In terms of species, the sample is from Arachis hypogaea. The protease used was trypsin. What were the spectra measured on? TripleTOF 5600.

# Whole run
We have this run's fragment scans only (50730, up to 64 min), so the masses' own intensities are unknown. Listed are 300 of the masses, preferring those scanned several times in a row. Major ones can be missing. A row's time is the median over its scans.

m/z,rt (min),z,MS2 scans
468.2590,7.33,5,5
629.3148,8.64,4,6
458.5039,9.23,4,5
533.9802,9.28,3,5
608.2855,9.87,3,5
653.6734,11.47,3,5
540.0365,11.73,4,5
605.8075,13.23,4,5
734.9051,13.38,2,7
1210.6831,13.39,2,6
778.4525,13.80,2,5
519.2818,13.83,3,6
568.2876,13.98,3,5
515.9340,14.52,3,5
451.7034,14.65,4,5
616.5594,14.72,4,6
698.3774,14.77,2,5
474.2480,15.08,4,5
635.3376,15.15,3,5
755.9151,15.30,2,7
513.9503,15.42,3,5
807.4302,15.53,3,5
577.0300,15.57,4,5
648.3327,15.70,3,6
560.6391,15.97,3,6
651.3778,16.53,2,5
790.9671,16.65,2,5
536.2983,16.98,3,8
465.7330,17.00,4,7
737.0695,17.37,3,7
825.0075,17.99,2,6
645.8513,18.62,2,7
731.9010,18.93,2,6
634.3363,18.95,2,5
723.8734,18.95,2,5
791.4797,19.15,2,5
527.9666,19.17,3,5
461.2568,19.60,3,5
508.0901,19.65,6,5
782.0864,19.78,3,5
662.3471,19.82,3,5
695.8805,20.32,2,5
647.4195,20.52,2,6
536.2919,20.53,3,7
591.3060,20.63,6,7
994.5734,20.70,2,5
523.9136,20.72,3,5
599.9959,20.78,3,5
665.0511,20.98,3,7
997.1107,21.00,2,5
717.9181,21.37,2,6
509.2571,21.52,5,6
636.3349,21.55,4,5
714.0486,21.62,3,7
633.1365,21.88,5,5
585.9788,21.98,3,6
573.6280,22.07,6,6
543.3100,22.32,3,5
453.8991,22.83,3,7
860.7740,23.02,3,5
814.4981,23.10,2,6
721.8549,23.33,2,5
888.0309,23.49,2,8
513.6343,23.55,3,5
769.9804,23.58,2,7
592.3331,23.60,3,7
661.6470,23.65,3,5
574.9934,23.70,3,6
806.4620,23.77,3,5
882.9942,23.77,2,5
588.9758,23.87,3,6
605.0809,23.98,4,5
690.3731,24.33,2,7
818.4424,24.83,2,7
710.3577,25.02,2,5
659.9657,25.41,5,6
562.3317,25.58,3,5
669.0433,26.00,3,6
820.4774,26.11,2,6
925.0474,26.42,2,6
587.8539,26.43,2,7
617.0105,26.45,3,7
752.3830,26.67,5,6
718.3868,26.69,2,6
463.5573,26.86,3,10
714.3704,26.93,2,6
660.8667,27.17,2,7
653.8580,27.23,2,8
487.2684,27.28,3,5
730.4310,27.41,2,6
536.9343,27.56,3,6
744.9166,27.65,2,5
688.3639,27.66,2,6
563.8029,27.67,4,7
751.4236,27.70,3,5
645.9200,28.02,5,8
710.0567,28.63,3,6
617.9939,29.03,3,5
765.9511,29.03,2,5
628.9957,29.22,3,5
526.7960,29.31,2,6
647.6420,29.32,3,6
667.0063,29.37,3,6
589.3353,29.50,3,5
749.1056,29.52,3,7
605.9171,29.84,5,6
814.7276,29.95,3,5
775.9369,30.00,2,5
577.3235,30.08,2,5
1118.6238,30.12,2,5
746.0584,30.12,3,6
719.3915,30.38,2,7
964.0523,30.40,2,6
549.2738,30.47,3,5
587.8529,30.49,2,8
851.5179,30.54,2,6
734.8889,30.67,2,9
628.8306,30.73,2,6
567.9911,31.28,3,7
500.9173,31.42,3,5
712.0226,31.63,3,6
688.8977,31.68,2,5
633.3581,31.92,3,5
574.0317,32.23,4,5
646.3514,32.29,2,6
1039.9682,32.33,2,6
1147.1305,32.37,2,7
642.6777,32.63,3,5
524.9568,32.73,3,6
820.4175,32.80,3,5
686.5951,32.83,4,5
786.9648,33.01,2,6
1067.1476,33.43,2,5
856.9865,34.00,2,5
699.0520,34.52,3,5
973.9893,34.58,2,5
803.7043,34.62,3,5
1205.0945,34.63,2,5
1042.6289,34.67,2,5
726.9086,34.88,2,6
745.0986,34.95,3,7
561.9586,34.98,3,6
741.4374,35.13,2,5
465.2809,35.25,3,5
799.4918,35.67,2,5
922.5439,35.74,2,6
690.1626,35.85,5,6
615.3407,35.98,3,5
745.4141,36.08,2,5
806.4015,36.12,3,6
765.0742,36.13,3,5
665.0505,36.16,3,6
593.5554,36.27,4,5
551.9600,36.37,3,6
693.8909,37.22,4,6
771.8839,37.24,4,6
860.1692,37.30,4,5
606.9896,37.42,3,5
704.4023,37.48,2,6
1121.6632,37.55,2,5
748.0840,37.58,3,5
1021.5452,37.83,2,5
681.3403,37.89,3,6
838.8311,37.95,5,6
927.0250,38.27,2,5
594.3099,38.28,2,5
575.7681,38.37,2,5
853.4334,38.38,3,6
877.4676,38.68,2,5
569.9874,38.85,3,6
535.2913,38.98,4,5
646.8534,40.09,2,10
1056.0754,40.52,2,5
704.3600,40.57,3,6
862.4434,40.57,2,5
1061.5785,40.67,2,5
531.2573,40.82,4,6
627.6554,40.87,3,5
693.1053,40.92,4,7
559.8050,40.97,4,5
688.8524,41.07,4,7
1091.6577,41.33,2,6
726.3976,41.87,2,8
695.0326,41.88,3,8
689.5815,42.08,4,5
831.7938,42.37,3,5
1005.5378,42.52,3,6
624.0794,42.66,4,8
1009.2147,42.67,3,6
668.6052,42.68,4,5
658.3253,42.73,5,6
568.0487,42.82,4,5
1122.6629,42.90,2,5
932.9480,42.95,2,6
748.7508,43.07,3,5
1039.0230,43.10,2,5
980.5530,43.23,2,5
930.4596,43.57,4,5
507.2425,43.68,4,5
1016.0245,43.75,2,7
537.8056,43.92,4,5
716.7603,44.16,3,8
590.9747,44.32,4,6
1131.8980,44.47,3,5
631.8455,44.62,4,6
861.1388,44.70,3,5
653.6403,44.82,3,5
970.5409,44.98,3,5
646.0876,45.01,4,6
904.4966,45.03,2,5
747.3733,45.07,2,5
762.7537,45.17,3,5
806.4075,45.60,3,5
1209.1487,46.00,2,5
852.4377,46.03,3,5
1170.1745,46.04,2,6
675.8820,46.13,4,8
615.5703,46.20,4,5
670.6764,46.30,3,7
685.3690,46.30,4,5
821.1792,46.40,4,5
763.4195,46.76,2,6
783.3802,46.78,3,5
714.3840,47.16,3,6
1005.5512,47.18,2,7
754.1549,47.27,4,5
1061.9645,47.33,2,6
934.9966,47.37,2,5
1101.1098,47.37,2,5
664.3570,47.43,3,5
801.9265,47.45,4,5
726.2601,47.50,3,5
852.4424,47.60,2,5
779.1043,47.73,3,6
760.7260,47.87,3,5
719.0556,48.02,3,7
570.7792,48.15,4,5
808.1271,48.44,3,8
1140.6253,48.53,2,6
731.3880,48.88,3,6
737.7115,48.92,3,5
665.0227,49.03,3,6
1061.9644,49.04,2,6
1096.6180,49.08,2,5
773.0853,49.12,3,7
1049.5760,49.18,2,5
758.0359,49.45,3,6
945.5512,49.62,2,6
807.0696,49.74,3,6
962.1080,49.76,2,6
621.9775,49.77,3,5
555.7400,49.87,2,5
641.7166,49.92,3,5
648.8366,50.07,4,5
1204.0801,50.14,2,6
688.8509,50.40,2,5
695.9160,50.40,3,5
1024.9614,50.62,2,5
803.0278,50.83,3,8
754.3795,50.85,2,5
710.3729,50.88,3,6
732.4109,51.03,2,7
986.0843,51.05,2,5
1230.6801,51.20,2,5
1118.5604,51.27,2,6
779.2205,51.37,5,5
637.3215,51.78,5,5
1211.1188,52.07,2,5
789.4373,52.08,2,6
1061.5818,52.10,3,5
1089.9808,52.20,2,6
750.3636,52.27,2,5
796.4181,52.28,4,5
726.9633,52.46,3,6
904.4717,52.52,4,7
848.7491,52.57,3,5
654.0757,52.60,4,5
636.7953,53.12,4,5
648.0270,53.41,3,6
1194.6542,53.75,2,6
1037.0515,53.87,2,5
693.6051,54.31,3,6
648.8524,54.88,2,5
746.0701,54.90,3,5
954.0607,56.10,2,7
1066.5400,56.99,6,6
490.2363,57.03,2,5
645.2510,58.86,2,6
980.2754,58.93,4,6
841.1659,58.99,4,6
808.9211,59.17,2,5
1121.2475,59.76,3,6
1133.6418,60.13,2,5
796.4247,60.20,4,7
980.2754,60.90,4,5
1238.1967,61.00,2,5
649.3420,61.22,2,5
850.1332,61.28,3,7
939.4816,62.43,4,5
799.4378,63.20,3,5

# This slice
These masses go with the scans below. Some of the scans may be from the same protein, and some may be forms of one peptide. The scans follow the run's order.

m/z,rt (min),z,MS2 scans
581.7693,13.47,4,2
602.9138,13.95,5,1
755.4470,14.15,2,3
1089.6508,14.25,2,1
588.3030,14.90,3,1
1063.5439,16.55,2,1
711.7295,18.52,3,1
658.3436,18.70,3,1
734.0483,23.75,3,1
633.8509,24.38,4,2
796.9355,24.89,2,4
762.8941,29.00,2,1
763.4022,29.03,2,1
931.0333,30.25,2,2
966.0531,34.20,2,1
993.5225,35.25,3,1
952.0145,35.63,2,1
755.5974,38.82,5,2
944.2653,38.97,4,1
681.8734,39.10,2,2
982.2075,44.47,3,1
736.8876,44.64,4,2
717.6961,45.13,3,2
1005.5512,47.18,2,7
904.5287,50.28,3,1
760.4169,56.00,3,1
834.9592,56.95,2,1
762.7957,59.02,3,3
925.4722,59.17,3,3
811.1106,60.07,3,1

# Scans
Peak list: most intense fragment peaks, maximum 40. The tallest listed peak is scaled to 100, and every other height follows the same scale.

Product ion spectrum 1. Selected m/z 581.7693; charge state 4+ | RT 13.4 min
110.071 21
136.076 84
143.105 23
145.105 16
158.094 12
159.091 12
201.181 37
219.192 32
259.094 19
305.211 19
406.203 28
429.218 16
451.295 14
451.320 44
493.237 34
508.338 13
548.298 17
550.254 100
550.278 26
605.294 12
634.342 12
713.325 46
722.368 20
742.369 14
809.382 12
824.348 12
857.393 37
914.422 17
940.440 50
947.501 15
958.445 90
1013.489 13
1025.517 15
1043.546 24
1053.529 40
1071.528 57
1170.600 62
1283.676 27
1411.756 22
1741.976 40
Proposed sequence: not identified

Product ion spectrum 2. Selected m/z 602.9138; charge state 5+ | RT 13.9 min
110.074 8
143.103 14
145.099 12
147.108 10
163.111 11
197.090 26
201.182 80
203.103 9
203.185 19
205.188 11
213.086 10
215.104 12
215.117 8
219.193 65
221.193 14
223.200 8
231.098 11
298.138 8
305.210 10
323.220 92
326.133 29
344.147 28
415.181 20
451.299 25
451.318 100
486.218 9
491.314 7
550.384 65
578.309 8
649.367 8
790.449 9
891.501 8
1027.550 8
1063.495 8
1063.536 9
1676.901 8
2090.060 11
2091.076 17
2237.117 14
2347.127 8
Proposed sequence: unknown

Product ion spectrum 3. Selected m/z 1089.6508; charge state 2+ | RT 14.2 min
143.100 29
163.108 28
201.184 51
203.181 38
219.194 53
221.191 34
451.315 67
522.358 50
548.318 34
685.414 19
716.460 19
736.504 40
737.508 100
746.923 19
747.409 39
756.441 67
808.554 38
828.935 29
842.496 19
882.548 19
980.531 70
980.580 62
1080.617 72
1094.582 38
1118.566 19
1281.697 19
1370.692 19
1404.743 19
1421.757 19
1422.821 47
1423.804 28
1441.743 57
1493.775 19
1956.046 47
Proposed sequence: [+304.2054]-K[+304.2054]AGDDLVDAYAK[+304.2054]
P(correct): 99%
Source protein: Serine protease (Ahy_B05g079241, A0A444Z9A2)
Ion assignments:
- y1, 451.32
- y2, 522.36
- y3, 685.41
- b1, 737.51
- b9²⁺, 747.41
- y4, 756.44
- b2, 808.55
- b10²⁺, 828.94
- b4, 980.58
- prec-H2O²⁺, 1080.62
- y10, 1370.69
- b8, 1422.82
- y11, 1441.74

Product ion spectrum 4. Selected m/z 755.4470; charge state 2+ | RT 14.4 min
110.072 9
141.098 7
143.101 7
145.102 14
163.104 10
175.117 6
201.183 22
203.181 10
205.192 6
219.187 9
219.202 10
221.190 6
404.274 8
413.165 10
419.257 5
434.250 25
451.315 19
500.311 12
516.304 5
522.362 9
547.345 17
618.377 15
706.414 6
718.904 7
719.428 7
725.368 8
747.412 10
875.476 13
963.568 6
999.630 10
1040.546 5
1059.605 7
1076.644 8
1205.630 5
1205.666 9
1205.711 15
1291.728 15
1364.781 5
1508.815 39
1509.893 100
Proposed sequence: [+304.2054]-ELAEQIAK[+304.2054]
P(correct): 99%
Source protein: Ankyrin repeat domain-containing protein 2B (DS421_19g635340, A0A6B9V2M1)
Ion assignments:
- b1, 434.25
- y1, 451.32
- y2, 522.36
- b2, 547.35
- b3, 618.38
- b4, 747.41
- b5, 875.48
- y6, 963.57
- b7, 1059.61
- y7, 1076.64

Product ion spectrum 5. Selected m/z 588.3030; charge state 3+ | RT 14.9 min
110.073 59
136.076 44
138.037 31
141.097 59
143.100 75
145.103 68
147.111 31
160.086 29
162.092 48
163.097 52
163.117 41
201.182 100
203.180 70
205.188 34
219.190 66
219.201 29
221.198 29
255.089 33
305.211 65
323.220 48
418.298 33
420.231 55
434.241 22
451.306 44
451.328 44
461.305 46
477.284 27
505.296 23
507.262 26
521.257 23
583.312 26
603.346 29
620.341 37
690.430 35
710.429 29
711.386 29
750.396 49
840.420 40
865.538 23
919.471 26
Proposed sequence: unassigned

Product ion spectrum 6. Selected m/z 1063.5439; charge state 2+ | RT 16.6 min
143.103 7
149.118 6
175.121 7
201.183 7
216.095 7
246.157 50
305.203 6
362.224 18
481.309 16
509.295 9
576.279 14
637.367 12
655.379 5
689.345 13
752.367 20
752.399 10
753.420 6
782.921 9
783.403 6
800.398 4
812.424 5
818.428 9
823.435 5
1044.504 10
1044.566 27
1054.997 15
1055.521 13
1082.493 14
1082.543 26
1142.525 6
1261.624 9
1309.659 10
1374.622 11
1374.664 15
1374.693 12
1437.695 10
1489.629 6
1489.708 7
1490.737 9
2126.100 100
Proposed sequence: [+304.2054]-GFQDNTDNIQINTDAR
P(correct): 99%
Source protein: pyridoxal 5'-phosphate synthase (Ahy_A08g041129, A0A445C1P8)
Ion assignments:
- y1, 175.12
- y2, 246.16
- a2, 481.31
- b2, 509.30
- y5, 576.28
- b3, 637.37
- y6, 689.35
- b4, 752.40
- y7-NH3, 800.40
- prec-NH3²⁺, 1055.00
- b7, 1082.49
- y10-NH3, 1142.53
- y12, 1374.66
- b10, 1437.70
- y13, 1489.71

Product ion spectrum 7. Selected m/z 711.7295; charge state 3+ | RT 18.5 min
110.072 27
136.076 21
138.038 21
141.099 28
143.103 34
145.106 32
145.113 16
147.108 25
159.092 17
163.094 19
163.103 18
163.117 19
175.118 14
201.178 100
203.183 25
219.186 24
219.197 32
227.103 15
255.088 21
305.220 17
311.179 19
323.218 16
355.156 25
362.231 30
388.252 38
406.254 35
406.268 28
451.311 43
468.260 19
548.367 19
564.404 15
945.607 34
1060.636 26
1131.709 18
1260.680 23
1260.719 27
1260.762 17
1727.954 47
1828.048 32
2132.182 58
Proposed sequence: [+304.2054]-TPEQIEADIQRPK[+304.2054]
P(correct): 99%
Source protein: ATP-dependent Clp protease proteolytic subunit (Ahy_B01g053523, A0A445ARW4)
Ion assignments:
- internal PEQ, 355.16
- b1, 406.25
- y1, 451.31
- y2, 548.37
- y5, 945.61
- y6, 1060.64
- y8, 1260.72
- y12, 1727.95

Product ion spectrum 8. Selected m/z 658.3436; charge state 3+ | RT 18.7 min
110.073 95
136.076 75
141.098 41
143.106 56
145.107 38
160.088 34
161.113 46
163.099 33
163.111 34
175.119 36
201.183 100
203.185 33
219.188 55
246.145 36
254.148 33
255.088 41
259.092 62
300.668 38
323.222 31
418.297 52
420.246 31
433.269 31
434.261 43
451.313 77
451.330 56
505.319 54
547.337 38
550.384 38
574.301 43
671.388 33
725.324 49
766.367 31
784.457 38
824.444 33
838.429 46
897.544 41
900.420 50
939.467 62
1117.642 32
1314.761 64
Proposed sequence: [+304.2054]-TGHALLHTLYGQAMR
P(correct): 99%
Source protein: Succinate dehydrogenase [ubiquinone] flavoprotein subunit, mitochondrial (Ahy_Scaffold1g106774, A0A444WS55)
Ion assignments:
- H immonium, 110.07
- Y immonium, 136.08
- y1, 175.12
- b3²⁺, 300.67
- b4, 671.39
- b5, 784.46
- y7, 838.43
- b6, 897.54
- y8, 939.47
- b8-H2O, 1117.64

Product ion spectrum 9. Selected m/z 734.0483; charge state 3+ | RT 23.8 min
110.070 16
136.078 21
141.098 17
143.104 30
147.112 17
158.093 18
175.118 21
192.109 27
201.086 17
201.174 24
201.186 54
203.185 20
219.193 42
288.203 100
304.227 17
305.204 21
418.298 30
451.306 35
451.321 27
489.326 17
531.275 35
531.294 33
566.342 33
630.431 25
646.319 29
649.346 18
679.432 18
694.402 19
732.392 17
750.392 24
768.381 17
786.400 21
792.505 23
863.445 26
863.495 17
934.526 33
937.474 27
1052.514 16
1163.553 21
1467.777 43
Proposed sequence: [+304.2054]-TQDTLAEGC[+57.0215]QLIDK[+304.2054]
P(correct): 99%
Source protein: Succinate dehydrogenase [ubiquinone] flavoprotein subunit, mitochondrial (Ahy_Scaffold1g106774, A0A444WS55)
Ion assignments:
- y1, 451.32
- y2, 566.34
- b3, 649.35
- y3, 679.43
- b4-H2O, 732.39
- b4, 750.39
- y4, 792.51
- b5, 863.50
- b6, 934.53

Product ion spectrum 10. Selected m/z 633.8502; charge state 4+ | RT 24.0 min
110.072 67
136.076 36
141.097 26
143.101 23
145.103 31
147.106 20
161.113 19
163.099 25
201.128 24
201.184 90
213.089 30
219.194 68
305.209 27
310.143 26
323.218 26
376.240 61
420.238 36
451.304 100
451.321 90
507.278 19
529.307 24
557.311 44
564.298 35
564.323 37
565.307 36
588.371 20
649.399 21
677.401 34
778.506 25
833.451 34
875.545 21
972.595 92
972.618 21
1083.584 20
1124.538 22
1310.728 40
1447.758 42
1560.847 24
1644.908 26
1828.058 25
Proposed sequence: [+304.2054]-DHIYLHLNHLPPDVLK[+304.2054]
P(correct): 99%
Source protein: Succinate dehydrogenase [ubiquinone] flavoprotein subunit, mitochondrial (Ahy_Scaffold1g106774, A0A444WS55)
Ion assignments:
- H immonium, 110.07
- Y immonium, 136.08
- intact tag, 305.21
- b1, 420.24
- y1, 451.32
- a2, 529.31
- y4, 778.51
- b4, 833.45
- y5, 875.55
- y6, 972.60
- b6, 1083.58
- b8, 1310.73
- b9, 1447.76
- b10, 1560.85

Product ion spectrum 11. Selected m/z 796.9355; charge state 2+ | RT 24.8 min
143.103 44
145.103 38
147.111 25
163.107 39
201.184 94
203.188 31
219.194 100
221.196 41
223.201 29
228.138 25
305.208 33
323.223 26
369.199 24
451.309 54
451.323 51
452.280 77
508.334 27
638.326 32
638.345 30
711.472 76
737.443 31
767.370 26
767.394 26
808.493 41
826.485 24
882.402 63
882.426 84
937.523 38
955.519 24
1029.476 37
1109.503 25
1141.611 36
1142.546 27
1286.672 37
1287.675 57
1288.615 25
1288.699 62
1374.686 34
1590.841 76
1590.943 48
Proposed sequence: unassigned

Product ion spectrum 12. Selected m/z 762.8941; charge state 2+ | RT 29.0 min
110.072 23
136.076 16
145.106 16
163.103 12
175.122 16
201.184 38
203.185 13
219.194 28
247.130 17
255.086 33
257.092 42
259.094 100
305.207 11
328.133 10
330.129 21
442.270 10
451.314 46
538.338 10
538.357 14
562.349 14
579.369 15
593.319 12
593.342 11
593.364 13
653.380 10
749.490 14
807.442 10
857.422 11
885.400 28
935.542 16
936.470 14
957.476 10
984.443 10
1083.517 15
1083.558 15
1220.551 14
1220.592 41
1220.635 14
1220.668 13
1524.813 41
Proposed sequence: [+304.2054]-HFEVDLSAFR
P(correct): 90%
Source protein: Delta(24)-sterol reductase (Ahy_B03g067855, A0A445A7Z2)
Ion assignments:
- H immonium, 110.07
- y1, 175.12
- b1, 442.27
- b8-H2O²⁺, 593.32
- y5, 593.34
- y7, 807.44
- y8, 936.47
- y9, 1083.56
- prec, 1524.81

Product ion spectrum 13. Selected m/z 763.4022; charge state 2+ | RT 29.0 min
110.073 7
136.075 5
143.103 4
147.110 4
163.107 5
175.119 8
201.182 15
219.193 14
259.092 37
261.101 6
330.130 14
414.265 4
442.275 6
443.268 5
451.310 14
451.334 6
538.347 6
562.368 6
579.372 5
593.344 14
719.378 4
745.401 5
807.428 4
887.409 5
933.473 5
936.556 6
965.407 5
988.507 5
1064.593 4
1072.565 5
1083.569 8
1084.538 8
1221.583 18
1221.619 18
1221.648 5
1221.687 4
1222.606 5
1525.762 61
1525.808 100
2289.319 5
Proposed sequence: [+304.2054]-HFEVDLSAFR at M+1
P(correct): 75%
Source protein: Delta(24)-sterol reductase (Ahy_B03g067855, A0A445A7Z2), if the peptide is right
Ion assignments:
- H immonium, 110.07
- y1, 175.12
- b1, 442.28
- y5, 593.34
- y7, 807.43

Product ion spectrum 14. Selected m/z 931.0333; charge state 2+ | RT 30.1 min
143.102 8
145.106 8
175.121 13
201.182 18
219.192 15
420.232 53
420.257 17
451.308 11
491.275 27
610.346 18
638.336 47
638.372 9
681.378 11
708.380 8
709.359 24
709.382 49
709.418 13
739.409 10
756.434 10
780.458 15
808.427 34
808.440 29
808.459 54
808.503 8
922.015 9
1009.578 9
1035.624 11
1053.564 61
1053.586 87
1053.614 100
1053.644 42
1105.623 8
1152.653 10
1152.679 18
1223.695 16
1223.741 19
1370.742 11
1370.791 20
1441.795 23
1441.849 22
Proposed sequence: [+304.2054]-DAFAVPVTPNVSLAR
P(correct): 99%
Source protein: Ferritin (Ahy_A02g006583, A0A445EA24)
Ion assignments:
- y1, 175.12
- b1, 420.23
- b2, 491.28
- a3, 610.35
- b3, 638.34
- b4, 709.38
- y7-NH3, 739.41
- y7, 756.43
- a5, 780.46
- b5, 808.46
- prec-H2O²⁺, 922.02
- y10, 1053.61
- b8, 1105.62
- y11, 1152.68
- y12, 1223.70
- y13, 1370.79
- y14, 1441.80

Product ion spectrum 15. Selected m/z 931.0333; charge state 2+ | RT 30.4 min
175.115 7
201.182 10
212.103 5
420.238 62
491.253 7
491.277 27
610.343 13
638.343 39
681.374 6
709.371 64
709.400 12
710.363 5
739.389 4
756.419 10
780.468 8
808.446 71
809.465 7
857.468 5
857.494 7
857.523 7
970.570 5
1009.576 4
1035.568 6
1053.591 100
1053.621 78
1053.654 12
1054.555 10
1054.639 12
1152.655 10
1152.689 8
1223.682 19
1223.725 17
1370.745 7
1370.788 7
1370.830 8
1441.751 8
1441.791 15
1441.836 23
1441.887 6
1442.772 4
Same precursor as scan 14 and at about the same time. Shared peaks include scan 14's b1, b2, b3, b4, b5, y10, y11 and y13.
Proposed sequence: [+304.2054]-DAFAVPVTPNVSLAR
P(correct): 90%
Source protein: Ferritin (Ahy_A02g006583, A0A445EA24)
Ion assignments:
- internal PN, 212.10
- b1, 420.24
- b2, 491.28
- a3, 610.34
- b3, 638.34
- b4, 709.37
- b5, 808.45
- y8, 857.49
- y10, 1053.59
- y11, 1152.69
- y12, 1223.73
- y13, 1370.79
- y14, 1441.84

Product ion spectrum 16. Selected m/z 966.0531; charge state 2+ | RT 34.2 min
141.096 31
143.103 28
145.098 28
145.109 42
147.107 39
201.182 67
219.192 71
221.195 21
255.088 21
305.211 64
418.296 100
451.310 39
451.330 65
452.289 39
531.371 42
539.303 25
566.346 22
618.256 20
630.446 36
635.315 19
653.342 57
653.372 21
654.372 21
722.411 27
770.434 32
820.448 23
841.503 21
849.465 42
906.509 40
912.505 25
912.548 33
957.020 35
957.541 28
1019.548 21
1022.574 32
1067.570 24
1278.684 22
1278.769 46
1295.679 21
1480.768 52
Proposed sequence: [+304.2054]-FSNPVGLAAGFDK[+304.2054]
P(correct): 99%
Source protein: Dihydroorotate dehydrogenase (quinone), mitochondrial (Ahy_B09g099659, A0A444XUE9)
Ion assignments:
- intact tag, 305.21
- y1, 451.31
- b1, 452.29
- b2, 539.30
- y2, 566.35
- y4, 770.43
- b5, 849.47
- b6, 906.51
- y6, 912.51
- prec-NH3²⁺, 957.54
- b12, 1480.77

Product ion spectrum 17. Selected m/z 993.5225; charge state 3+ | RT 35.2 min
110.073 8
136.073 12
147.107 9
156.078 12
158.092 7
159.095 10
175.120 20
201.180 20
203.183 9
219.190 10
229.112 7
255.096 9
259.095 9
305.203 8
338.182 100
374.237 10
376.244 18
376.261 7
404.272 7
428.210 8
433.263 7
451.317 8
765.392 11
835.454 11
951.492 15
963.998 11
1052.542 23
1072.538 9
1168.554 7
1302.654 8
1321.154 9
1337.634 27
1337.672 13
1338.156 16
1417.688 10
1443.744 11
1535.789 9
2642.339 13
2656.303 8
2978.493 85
Proposed sequence: [+304.2054]-AGSISDRPYGGGIYLDTSVLQADYR
P(correct): 90%
Source protein: L-ascorbate oxidase (Ahy_A08g037718, A0A445BRK8)
Ion assignments:
- Y immonium, 136.07
- y1-NH3, 158.09
- y1, 175.12
- y2, 338.18
- b1, 376.24
- b2, 433.26
- y6, 765.39
- b6, 835.45
- y8, 951.49
- b16²⁺, 964.00
- y9, 1052.54
- y19²⁺, 1072.54
- b23²⁺, 1321.15
- b13, 1535.79

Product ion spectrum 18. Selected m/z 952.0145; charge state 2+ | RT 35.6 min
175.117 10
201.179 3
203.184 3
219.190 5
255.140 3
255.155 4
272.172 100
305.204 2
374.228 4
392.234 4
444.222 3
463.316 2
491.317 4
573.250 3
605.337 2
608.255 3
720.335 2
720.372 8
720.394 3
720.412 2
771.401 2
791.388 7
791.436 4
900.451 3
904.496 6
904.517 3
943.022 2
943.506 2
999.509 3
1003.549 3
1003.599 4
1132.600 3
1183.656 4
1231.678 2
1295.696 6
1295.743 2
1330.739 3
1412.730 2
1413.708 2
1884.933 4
Proposed sequence: [+304.2054]-SVNDAIVEVVEGDPR
P(correct): 99%
Source protein: UspA domain-containing protein (Ahy_B06g080546, A0A444YI97)
Ion assignments:
- y1, 175.12
- y2-NH3, 255.14
- y2, 272.17
- y4, 444.22
- a2, 463.32
- b2, 491.32
- b4, 720.37
- y7, 771.40
- y8, 900.45
- b6, 904.50
- prec-NH3²⁺, 943.51
- y9, 999.51
- b8, 1132.60
- b9, 1231.68
- b10, 1330.74

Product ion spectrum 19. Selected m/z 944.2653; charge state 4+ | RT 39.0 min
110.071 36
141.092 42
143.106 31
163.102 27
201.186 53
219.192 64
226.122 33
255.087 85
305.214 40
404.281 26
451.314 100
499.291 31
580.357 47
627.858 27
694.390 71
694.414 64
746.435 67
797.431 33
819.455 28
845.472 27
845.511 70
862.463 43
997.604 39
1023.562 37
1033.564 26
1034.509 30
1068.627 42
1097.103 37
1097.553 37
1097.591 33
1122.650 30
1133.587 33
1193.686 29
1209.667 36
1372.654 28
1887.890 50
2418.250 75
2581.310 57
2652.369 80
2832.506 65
Proposed sequence: [+304.2054]-K[+304.2054]MEAWLIENHGFQPQYAVSELNEK[+304.2054]
P(correct): 90%
Source protein: Delta(24)-sterol reductase (Ahy_B03g067855, A0A445A7Z2)
Ion assignments:
- H immonium, 110.07
- intact tag, 305.21
- y1, 451.31
- y2, 580.36
- b5²⁺, 627.86
- y3, 694.41
- b3, 997.60
- y6, 1023.56
- b4, 1068.63
- b13²⁺, 1097.10
- y7, 1122.65
- y8, 1193.69
- b15²⁺, 1209.67
- b15, 2418.25
- b16, 2581.31
- b17, 2652.37

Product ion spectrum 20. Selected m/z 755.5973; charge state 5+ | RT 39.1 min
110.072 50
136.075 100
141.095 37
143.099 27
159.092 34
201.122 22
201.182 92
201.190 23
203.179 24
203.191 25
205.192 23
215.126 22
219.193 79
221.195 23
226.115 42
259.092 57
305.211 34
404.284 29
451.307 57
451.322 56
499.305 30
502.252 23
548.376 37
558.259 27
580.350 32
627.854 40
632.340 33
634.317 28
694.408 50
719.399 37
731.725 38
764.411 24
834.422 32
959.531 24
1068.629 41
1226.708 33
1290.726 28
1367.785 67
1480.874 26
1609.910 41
The same neutral mass as scan 19, at another charge and at about the same time. The peaks in common include that scan's b4, b5²⁺, y1, y2 and y3.
Proposed sequence: [+304.2054]-K[+304.2054]MEAWLIENHGFQPQYAVSELNEK[+304.2054]
P(correct): 90%
Source protein: Delta(24)-sterol reductase (Ahy_B03g067855, A0A445A7Z2)
Ion assignments:
- H immonium, 110.07
- Y immonium, 136.08
- W immonium, 159.09
- intact tag, 305.21
- y1, 451.32
- b3²⁺, 499.31
- y2, 580.35
- b5²⁺, 627.85
- y3, 694.41
- b13³⁺, 731.73
- b11²⁺, 959.53
- b4, 1068.63
- b6, 1367.79
- b7, 1480.87
- b8, 1609.91

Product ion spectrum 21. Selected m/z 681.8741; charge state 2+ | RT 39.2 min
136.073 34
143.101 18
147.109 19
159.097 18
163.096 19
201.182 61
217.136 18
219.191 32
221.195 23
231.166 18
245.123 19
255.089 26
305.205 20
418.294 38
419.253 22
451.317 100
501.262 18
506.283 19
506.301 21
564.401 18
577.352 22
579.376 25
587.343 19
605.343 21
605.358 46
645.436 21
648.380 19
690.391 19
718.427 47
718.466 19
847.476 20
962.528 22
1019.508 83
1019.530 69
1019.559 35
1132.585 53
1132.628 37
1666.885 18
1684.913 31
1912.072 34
Proposed sequence: [+304.2054]-NSVIEDGLVI
P(correct): 99%
Source protein: Glucose-1-phosphate adenylyltransferase (Ahy_A01g000825, A0A445EL83)
Ion assignments:
- y2, 231.17
- b1, 419.25
- b2, 506.28
- a3, 577.35
- b3-H2O, 587.34
- b3, 605.36
- b4, 718.43
- b5, 847.48
- b6, 962.53
- b7, 1019.53
- b8, 1132.63

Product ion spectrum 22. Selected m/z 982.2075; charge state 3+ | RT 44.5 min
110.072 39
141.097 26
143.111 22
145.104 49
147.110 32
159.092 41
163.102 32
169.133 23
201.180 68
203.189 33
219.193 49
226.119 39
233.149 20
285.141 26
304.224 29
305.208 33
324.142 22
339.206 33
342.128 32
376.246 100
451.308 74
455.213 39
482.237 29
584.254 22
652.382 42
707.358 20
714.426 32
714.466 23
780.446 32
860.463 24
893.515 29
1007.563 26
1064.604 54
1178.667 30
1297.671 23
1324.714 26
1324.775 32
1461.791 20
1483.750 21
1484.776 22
Proposed sequence: [+304.2054]-APQLPEDIEWHFIGNLQSNK[+304.2054]
P(correct): 90%
Source protein: Pyridoxal phosphate homeostasis protein (Ahy_A04g021182, A0A445DJX5)
Ion assignments:
- H immonium, 110.07
- W immonium, 159.09
- intact tag, 305.21
- b1, 376.25
- y1, 451.31
- y3, 652.38
- b4, 714.43
- y4, 780.45
- y5, 893.52
- y6, 1007.56
- y7, 1064.60
- b9, 1297.67
- y9, 1324.71
- y10, 1461.79
- b10, 1483.75

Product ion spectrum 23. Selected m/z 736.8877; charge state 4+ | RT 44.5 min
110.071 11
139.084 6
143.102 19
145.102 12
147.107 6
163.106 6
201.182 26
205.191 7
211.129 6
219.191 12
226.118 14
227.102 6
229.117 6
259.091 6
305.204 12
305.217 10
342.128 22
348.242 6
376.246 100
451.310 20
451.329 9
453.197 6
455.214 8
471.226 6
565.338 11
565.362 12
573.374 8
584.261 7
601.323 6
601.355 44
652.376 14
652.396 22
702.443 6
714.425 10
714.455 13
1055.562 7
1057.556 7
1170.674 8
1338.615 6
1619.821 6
The same neutral mass as scan 22, at another charge and at about the same time. Recurring here: that scan's b1, y1 and y3.
Proposed sequence: [+304.2054]-APQLPEDIEWHFIGNLQSNK[+304.2054]
P(correct): 90%
Source protein: Pyridoxal phosphate homeostasis protein (Ahy_A04g021182, A0A445DJX5)
Ion assignments:
- H immonium, 110.07
- internal PQ, 226.12
- internal PE, 227.10
- internal DI, 229.12
- internal PED, 342.13
- b1, 376.25
- y1, 451.31
- internal LPED, 455.21
- y2, 565.36
- a3, 573.37
- b3, 601.36
- y3, 652.40
- b4, 714.46
- b7, 1055.56

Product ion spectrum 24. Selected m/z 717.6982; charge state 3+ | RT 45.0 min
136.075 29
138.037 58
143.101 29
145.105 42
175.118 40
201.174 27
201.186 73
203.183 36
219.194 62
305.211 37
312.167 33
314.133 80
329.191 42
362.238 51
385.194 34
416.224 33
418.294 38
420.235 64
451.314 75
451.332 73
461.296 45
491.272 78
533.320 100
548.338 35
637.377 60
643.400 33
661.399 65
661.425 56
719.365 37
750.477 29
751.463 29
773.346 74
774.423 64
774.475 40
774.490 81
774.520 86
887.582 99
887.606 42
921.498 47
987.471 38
Proposed sequence: [+304.2054]-IDPSGFLETLGGNESPGR at M+1
P(correct): 99%
Source protein: Tr-type G domain-containing protein (Ahy_A03g010752, A0A445DNE3)
Ion assignments:
- y1, 175.12
- intact tag, 305.21
- y3-NH3, 312.17
- internal ESP, 314.13
- y3, 329.19
- y4, 416.22
- b1, 418.29
- b2, 533.32
- y8, 773.35
- b5, 774.42
- b6, 921.50
- y10, 987.47

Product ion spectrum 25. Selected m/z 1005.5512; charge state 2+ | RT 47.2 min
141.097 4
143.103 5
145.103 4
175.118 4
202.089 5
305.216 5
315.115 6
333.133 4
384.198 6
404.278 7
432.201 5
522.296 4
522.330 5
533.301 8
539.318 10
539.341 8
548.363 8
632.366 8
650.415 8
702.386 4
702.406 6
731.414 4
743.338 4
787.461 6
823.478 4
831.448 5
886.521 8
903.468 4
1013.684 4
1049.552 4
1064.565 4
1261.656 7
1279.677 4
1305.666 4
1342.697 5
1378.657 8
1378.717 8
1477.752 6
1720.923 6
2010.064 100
Proposed sequence: [+304.2054]-HPYSNQRNNGSK[+304.2054]
P(correct): 90%
Source protein: Uncharacterized protein (Ahy_A08g039239, A0A445BW61)
Ion assignments:
- b2, 539.32
- b3, 702.39
- b5, 903.47
- prec, 2010.06

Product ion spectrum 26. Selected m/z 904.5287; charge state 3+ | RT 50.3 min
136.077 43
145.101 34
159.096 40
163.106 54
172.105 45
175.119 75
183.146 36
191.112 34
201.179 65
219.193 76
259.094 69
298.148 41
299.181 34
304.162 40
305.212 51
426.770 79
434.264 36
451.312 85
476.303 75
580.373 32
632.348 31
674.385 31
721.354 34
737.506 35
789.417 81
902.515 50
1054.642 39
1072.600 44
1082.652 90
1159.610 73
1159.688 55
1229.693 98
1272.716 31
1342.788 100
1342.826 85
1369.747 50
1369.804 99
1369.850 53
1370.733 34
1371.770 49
Proposed sequence: [+304.2054]-K[+304.2054]DVMFLPISGLIGTNLQTR
P(correct): 99%
Source protein: Tr-type G domain-containing protein (Ahy_A03g010752, A0A445DNE3)
Ion assignments:
- y1, 175.12
- intact tag, 305.21
- b2²⁺, 426.77
- b3²⁺, 476.30
- b1, 737.51
- y7, 789.42
- a4, 1054.64
- y10, 1072.60
- b4, 1082.65
- b5, 1229.69
- y12, 1272.72
- b6, 1342.79

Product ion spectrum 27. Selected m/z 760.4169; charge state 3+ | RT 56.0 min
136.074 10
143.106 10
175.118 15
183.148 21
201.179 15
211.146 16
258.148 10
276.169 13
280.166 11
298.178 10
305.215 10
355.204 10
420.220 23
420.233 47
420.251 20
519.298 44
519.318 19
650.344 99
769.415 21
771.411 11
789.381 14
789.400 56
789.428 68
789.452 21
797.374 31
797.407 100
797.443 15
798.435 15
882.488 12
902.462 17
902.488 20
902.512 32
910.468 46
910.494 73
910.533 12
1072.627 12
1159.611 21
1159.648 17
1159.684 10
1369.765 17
Proposed sequence: [+304.2054]-DVMFLPISGLIGTNLQTR
P(correct): 99%
Source protein: Tr-type G domain-containing protein (Ahy_A03g010752, A0A445DNE3)
Ion assignments:
- y1, 175.12
- y2, 276.17
- internal PIS-H2O, 280.17
- internal PIS, 298.18
- intact tag, 305.22
- b1, 420.23
- b2, 519.32
- b3, 650.34
- y7-H2O, 771.41
- y7, 789.43
- b4, 797.41
- y8, 902.51
- b5, 910.49
- y10, 1072.63
- y11, 1159.65
- y13, 1369.77

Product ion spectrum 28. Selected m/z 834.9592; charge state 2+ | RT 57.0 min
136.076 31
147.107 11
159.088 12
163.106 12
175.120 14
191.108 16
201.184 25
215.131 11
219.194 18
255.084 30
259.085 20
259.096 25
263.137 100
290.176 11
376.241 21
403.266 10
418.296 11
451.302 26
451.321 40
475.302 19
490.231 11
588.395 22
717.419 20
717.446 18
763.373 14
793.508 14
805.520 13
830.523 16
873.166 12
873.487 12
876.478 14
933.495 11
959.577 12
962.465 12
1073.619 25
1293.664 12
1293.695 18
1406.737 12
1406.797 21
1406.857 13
Proposed sequence: [+304.2054]-AVIELENYGLPF
P(correct): 99%
Source protein: Succinate dehydrogenase [ubiquinone] flavoprotein subunit, mitochondrial (Ahy_Scaffold1g106774, A0A444WS55)
Ion assignments:
- Y immonium, 136.08
- y2, 263.14
- b3, 588.40
- b4, 717.45
- b5, 830.52
- b6, 959.58
- b7, 1073.62
- y11, 1293.66
- b9, 1293.70
- b10, 1406.80

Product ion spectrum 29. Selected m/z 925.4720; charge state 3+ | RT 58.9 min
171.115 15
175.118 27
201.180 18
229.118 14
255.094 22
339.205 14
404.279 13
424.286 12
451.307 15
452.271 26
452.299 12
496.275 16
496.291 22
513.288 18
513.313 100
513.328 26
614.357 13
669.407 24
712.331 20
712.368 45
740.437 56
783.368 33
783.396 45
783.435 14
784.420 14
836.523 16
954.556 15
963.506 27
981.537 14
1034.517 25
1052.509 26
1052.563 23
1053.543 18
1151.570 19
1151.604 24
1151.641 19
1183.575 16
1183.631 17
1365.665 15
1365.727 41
Proposed sequence: [+304.2054]-FMEAPTAVVDILNDDVAGVPLQR
P(correct): 90%
Source protein: RNase H type-1 domain-containing protein (Ahy_B10g100557, A0A444WX62)
Ion assignments:
- y1, 175.12
- internal DI, 229.12
- a1, 424.29
- y4-NH3, 496.29
- y4, 513.31
- y6, 669.41
- b3, 712.37
- y7, 740.44
- b4, 783.40
- b6-H2O, 963.51
- b7-H2O, 1034.52
- b8, 1151.60
- b10, 1365.73

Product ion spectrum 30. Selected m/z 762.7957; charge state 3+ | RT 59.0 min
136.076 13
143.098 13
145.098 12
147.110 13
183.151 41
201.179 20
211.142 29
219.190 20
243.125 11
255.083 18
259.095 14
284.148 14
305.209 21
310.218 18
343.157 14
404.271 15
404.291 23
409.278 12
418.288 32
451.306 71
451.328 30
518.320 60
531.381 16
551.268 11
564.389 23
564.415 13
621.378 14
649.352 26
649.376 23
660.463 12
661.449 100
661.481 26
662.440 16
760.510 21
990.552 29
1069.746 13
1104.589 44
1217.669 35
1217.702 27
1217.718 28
Proposed sequence: [+304.2054]-VNMILDNLPLVVPIK[+304.2054]
P(correct): 99%
Source protein: Transmembrane 9 superfamily member (Ahy_B10g104621, A0A444X5Y2)
Ion assignments:
- intact tag, 305.21
- internal LDN, 343.16
- b1, 404.27
- internal PLVV, 409.28
- y1, 451.31
- b2, 518.32
- y2, 564.39
- a3, 621.38
- b3, 649.38
- y3, 661.45
- y4, 760.51
- b6, 990.55
- y7, 1069.75
- b7, 1104.59
- b8, 1217.70

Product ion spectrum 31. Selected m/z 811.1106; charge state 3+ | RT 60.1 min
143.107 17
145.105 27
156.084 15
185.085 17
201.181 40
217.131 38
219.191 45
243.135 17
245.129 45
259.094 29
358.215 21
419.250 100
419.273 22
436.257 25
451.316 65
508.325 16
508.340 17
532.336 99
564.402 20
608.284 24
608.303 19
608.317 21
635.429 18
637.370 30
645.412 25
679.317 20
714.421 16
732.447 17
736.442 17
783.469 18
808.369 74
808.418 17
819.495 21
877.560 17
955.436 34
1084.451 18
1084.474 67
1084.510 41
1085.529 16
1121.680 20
Proposed sequence: [+304.2054]-MGDAEFEILPFIEALK[+304.2054]
P(correct): 99%
Source protein: C2 domain-containing protein (Ahy_B05g075332, A0A444Z0X4)
Ion assignments:
- b1, 436.26
- y1, 451.32
- y2, 564.40
- b3, 608.30
- y3, 635.43
- b5, 808.37
- y5, 877.56
- b6, 955.44
- b7, 1084.51
- y7, 1121.68

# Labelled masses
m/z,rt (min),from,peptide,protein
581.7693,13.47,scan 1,unknown,-
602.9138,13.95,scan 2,unknown,-
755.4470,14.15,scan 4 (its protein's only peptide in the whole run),[+304.2054]-ELAEQIAK[+304.2054],Ankyrin repeat domain-containing protein 2B (A0A6B9V2M1) (rests on one peptide)
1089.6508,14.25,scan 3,[+304.2054]-K[+304.2054]AGDDLVDAYAK[+304.2054],Serine protease (A0A444Z9A2)
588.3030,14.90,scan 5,unknown,-
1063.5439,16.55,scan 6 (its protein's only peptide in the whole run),[+304.2054]-GFQDNTDNIQINTDAR,pyridoxal 5'-phosphate synthase (A0A445C1P8) (rests on one peptide)
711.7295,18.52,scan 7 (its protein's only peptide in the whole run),[+304.2054]-TPEQIEADIQRPK[+304.2054],ATP-dependent Clp protease proteolytic subunit (A0A445ARW4) (rests on one peptide)
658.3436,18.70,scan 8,[+304.2054]-TGHALLHTLYGQAMR,"Succinate dehydrogenase [ubiquinone] flavoprotein subunit, mitochondrial (A0A444WS55)"
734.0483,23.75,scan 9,[+304.2054]-TQDTLAEGC[+57.0215]QLIDK[+304.2054],"Succinate dehydrogenase [ubiquinone] flavoprotein subunit, mitochondrial (A0A444WS55)"
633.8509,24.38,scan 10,[+304.2054]-DHIYLHLNHLPPDVLK[+304.2054],"Succinate dehydrogenase [ubiquinone] flavoprotein subunit, mitochondrial (A0A444WS55)"
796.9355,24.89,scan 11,unknown,-
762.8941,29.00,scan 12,[+304.2054]-HFEVDLSAFR,Delta(24)-sterol reductase (A0A445A7Z2)
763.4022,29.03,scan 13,[+304.2054]-HFEVDLSAFR at M+1 (uncertain),"Delta(24)-sterol reductase (A0A445A7Z2), if the peptide is right"
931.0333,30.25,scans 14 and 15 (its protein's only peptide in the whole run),[+304.2054]-DAFAVPVTPNVSLAR,Ferritin (A0A445EA24) (rests on one peptide)
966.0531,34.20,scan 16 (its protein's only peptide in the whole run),[+304.2054]-FSNPVGLAAGFDK[+304.2054],"Dihydroorotate dehydrogenase (quinone), mitochondrial (A0A444XUE9) (rests on one peptide)"
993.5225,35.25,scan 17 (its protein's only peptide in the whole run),[+304.2054]-AGSISDRPYGGGIYLDTSVLQADYR,L-ascorbate oxidase (A0A445BRK8) (rests on one peptide)
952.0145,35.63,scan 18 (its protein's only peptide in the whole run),[+304.2054]-SVNDAIVEVVEGDPR,UspA domain-containing protein (A0A444YI97) (rests on one peptide)
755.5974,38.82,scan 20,[+304.2054]-K[+304.2054]MEAWLIENHGFQPQYAVSELNEK[+304.2054],Delta(24)-sterol reductase (A0A445A7Z2)
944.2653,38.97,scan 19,[+304.2054]-K[+304.2054]MEAWLIENHGFQPQYAVSELNEK[+304.2054],Delta(24)-sterol reductase (A0A445A7Z2)
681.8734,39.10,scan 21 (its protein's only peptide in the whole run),[+304.2054]-NSVIEDGLVI,Glucose-1-phosphate adenylyltransferase (A0A445EL83) (rests on one peptide)
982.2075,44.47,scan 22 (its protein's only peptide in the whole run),[+304.2054]-APQLPEDIEWHFIGNLQSNK[+304.2054],Pyridoxal phosphate homeostasis protein (A0A445DJX5) (rests on one peptide)
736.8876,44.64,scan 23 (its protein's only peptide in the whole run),[+304.2054]-APQLPEDIEWHFIGNLQSNK[+304.2054],Pyridoxal phosphate homeostasis protein (A0A445DJX5) (rests on one peptide)
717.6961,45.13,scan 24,[+304.2054]-IDPSGFLETLGGNESPGR at M+1,Tr-type G domain-containing protein (A0A445DNE3)
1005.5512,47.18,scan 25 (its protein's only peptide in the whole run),[+304.2054]-HPYSNQRNNGSK[+304.2054],Uncharacterized protein (A0A445BW61) (rests on one peptide)
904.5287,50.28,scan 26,[+304.2054]-K[+304.2054]DVMFLPISGLIGTNLQTR,Tr-type G domain-containing protein (A0A445DNE3)
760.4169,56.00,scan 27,[+304.2054]-DVMFLPISGLIGTNLQTR,Tr-type G domain-containing protein (A0A445DNE3)
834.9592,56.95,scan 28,[+304.2054]-AVIELENYGLPF,"Succinate dehydrogenase [ubiquinone] flavoprotein subunit, mitochondrial (A0A444WS55)"
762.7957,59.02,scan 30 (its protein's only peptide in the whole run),[+304.2054]-VNMILDNLPLVVPIK[+304.2054],Transmembrane 9 superfamily member (A0A444X5Y2) (rests on one peptide)
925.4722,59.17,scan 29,[+304.2054]-FMEAPTAVVDILNDDVAGVPLQR,RNase H type-1 domain-containing protein (A0A444WX62)
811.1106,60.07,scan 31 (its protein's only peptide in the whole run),[+304.2054]-MGDAEFEILPFIEALK[+304.2054],C2 domain-containing protein (A0A444Z0X4) (rests on one peptide)

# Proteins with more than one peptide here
- Scans 8, 9, 10 and 28: 4 peptides of Succinate dehydrogenase [ubiquinone] flavoprotein subunit, mitochondrial (Ahy_Scaffold1g106774, A0A444WS55). These scans cover residues 134-145, 181-195, 348-363 and 518-531 of its 634 residues.
- Scans 12, 19 and 20: 2 peptides of Delta(24)-sterol reductase (Ahy_B03g067855, A0A445A7Z2). These scans cover residues 106-115 and 483-506 of its 567 residues. Scan 13 may belong here too.
- Scans 24, 26 and 27: 3 peptides of Tr-type G domain-containing protein (Ahy_A03g010752, A0A445DNE3). These scans cover residues 267-285 and 651-668 of its 792 residues.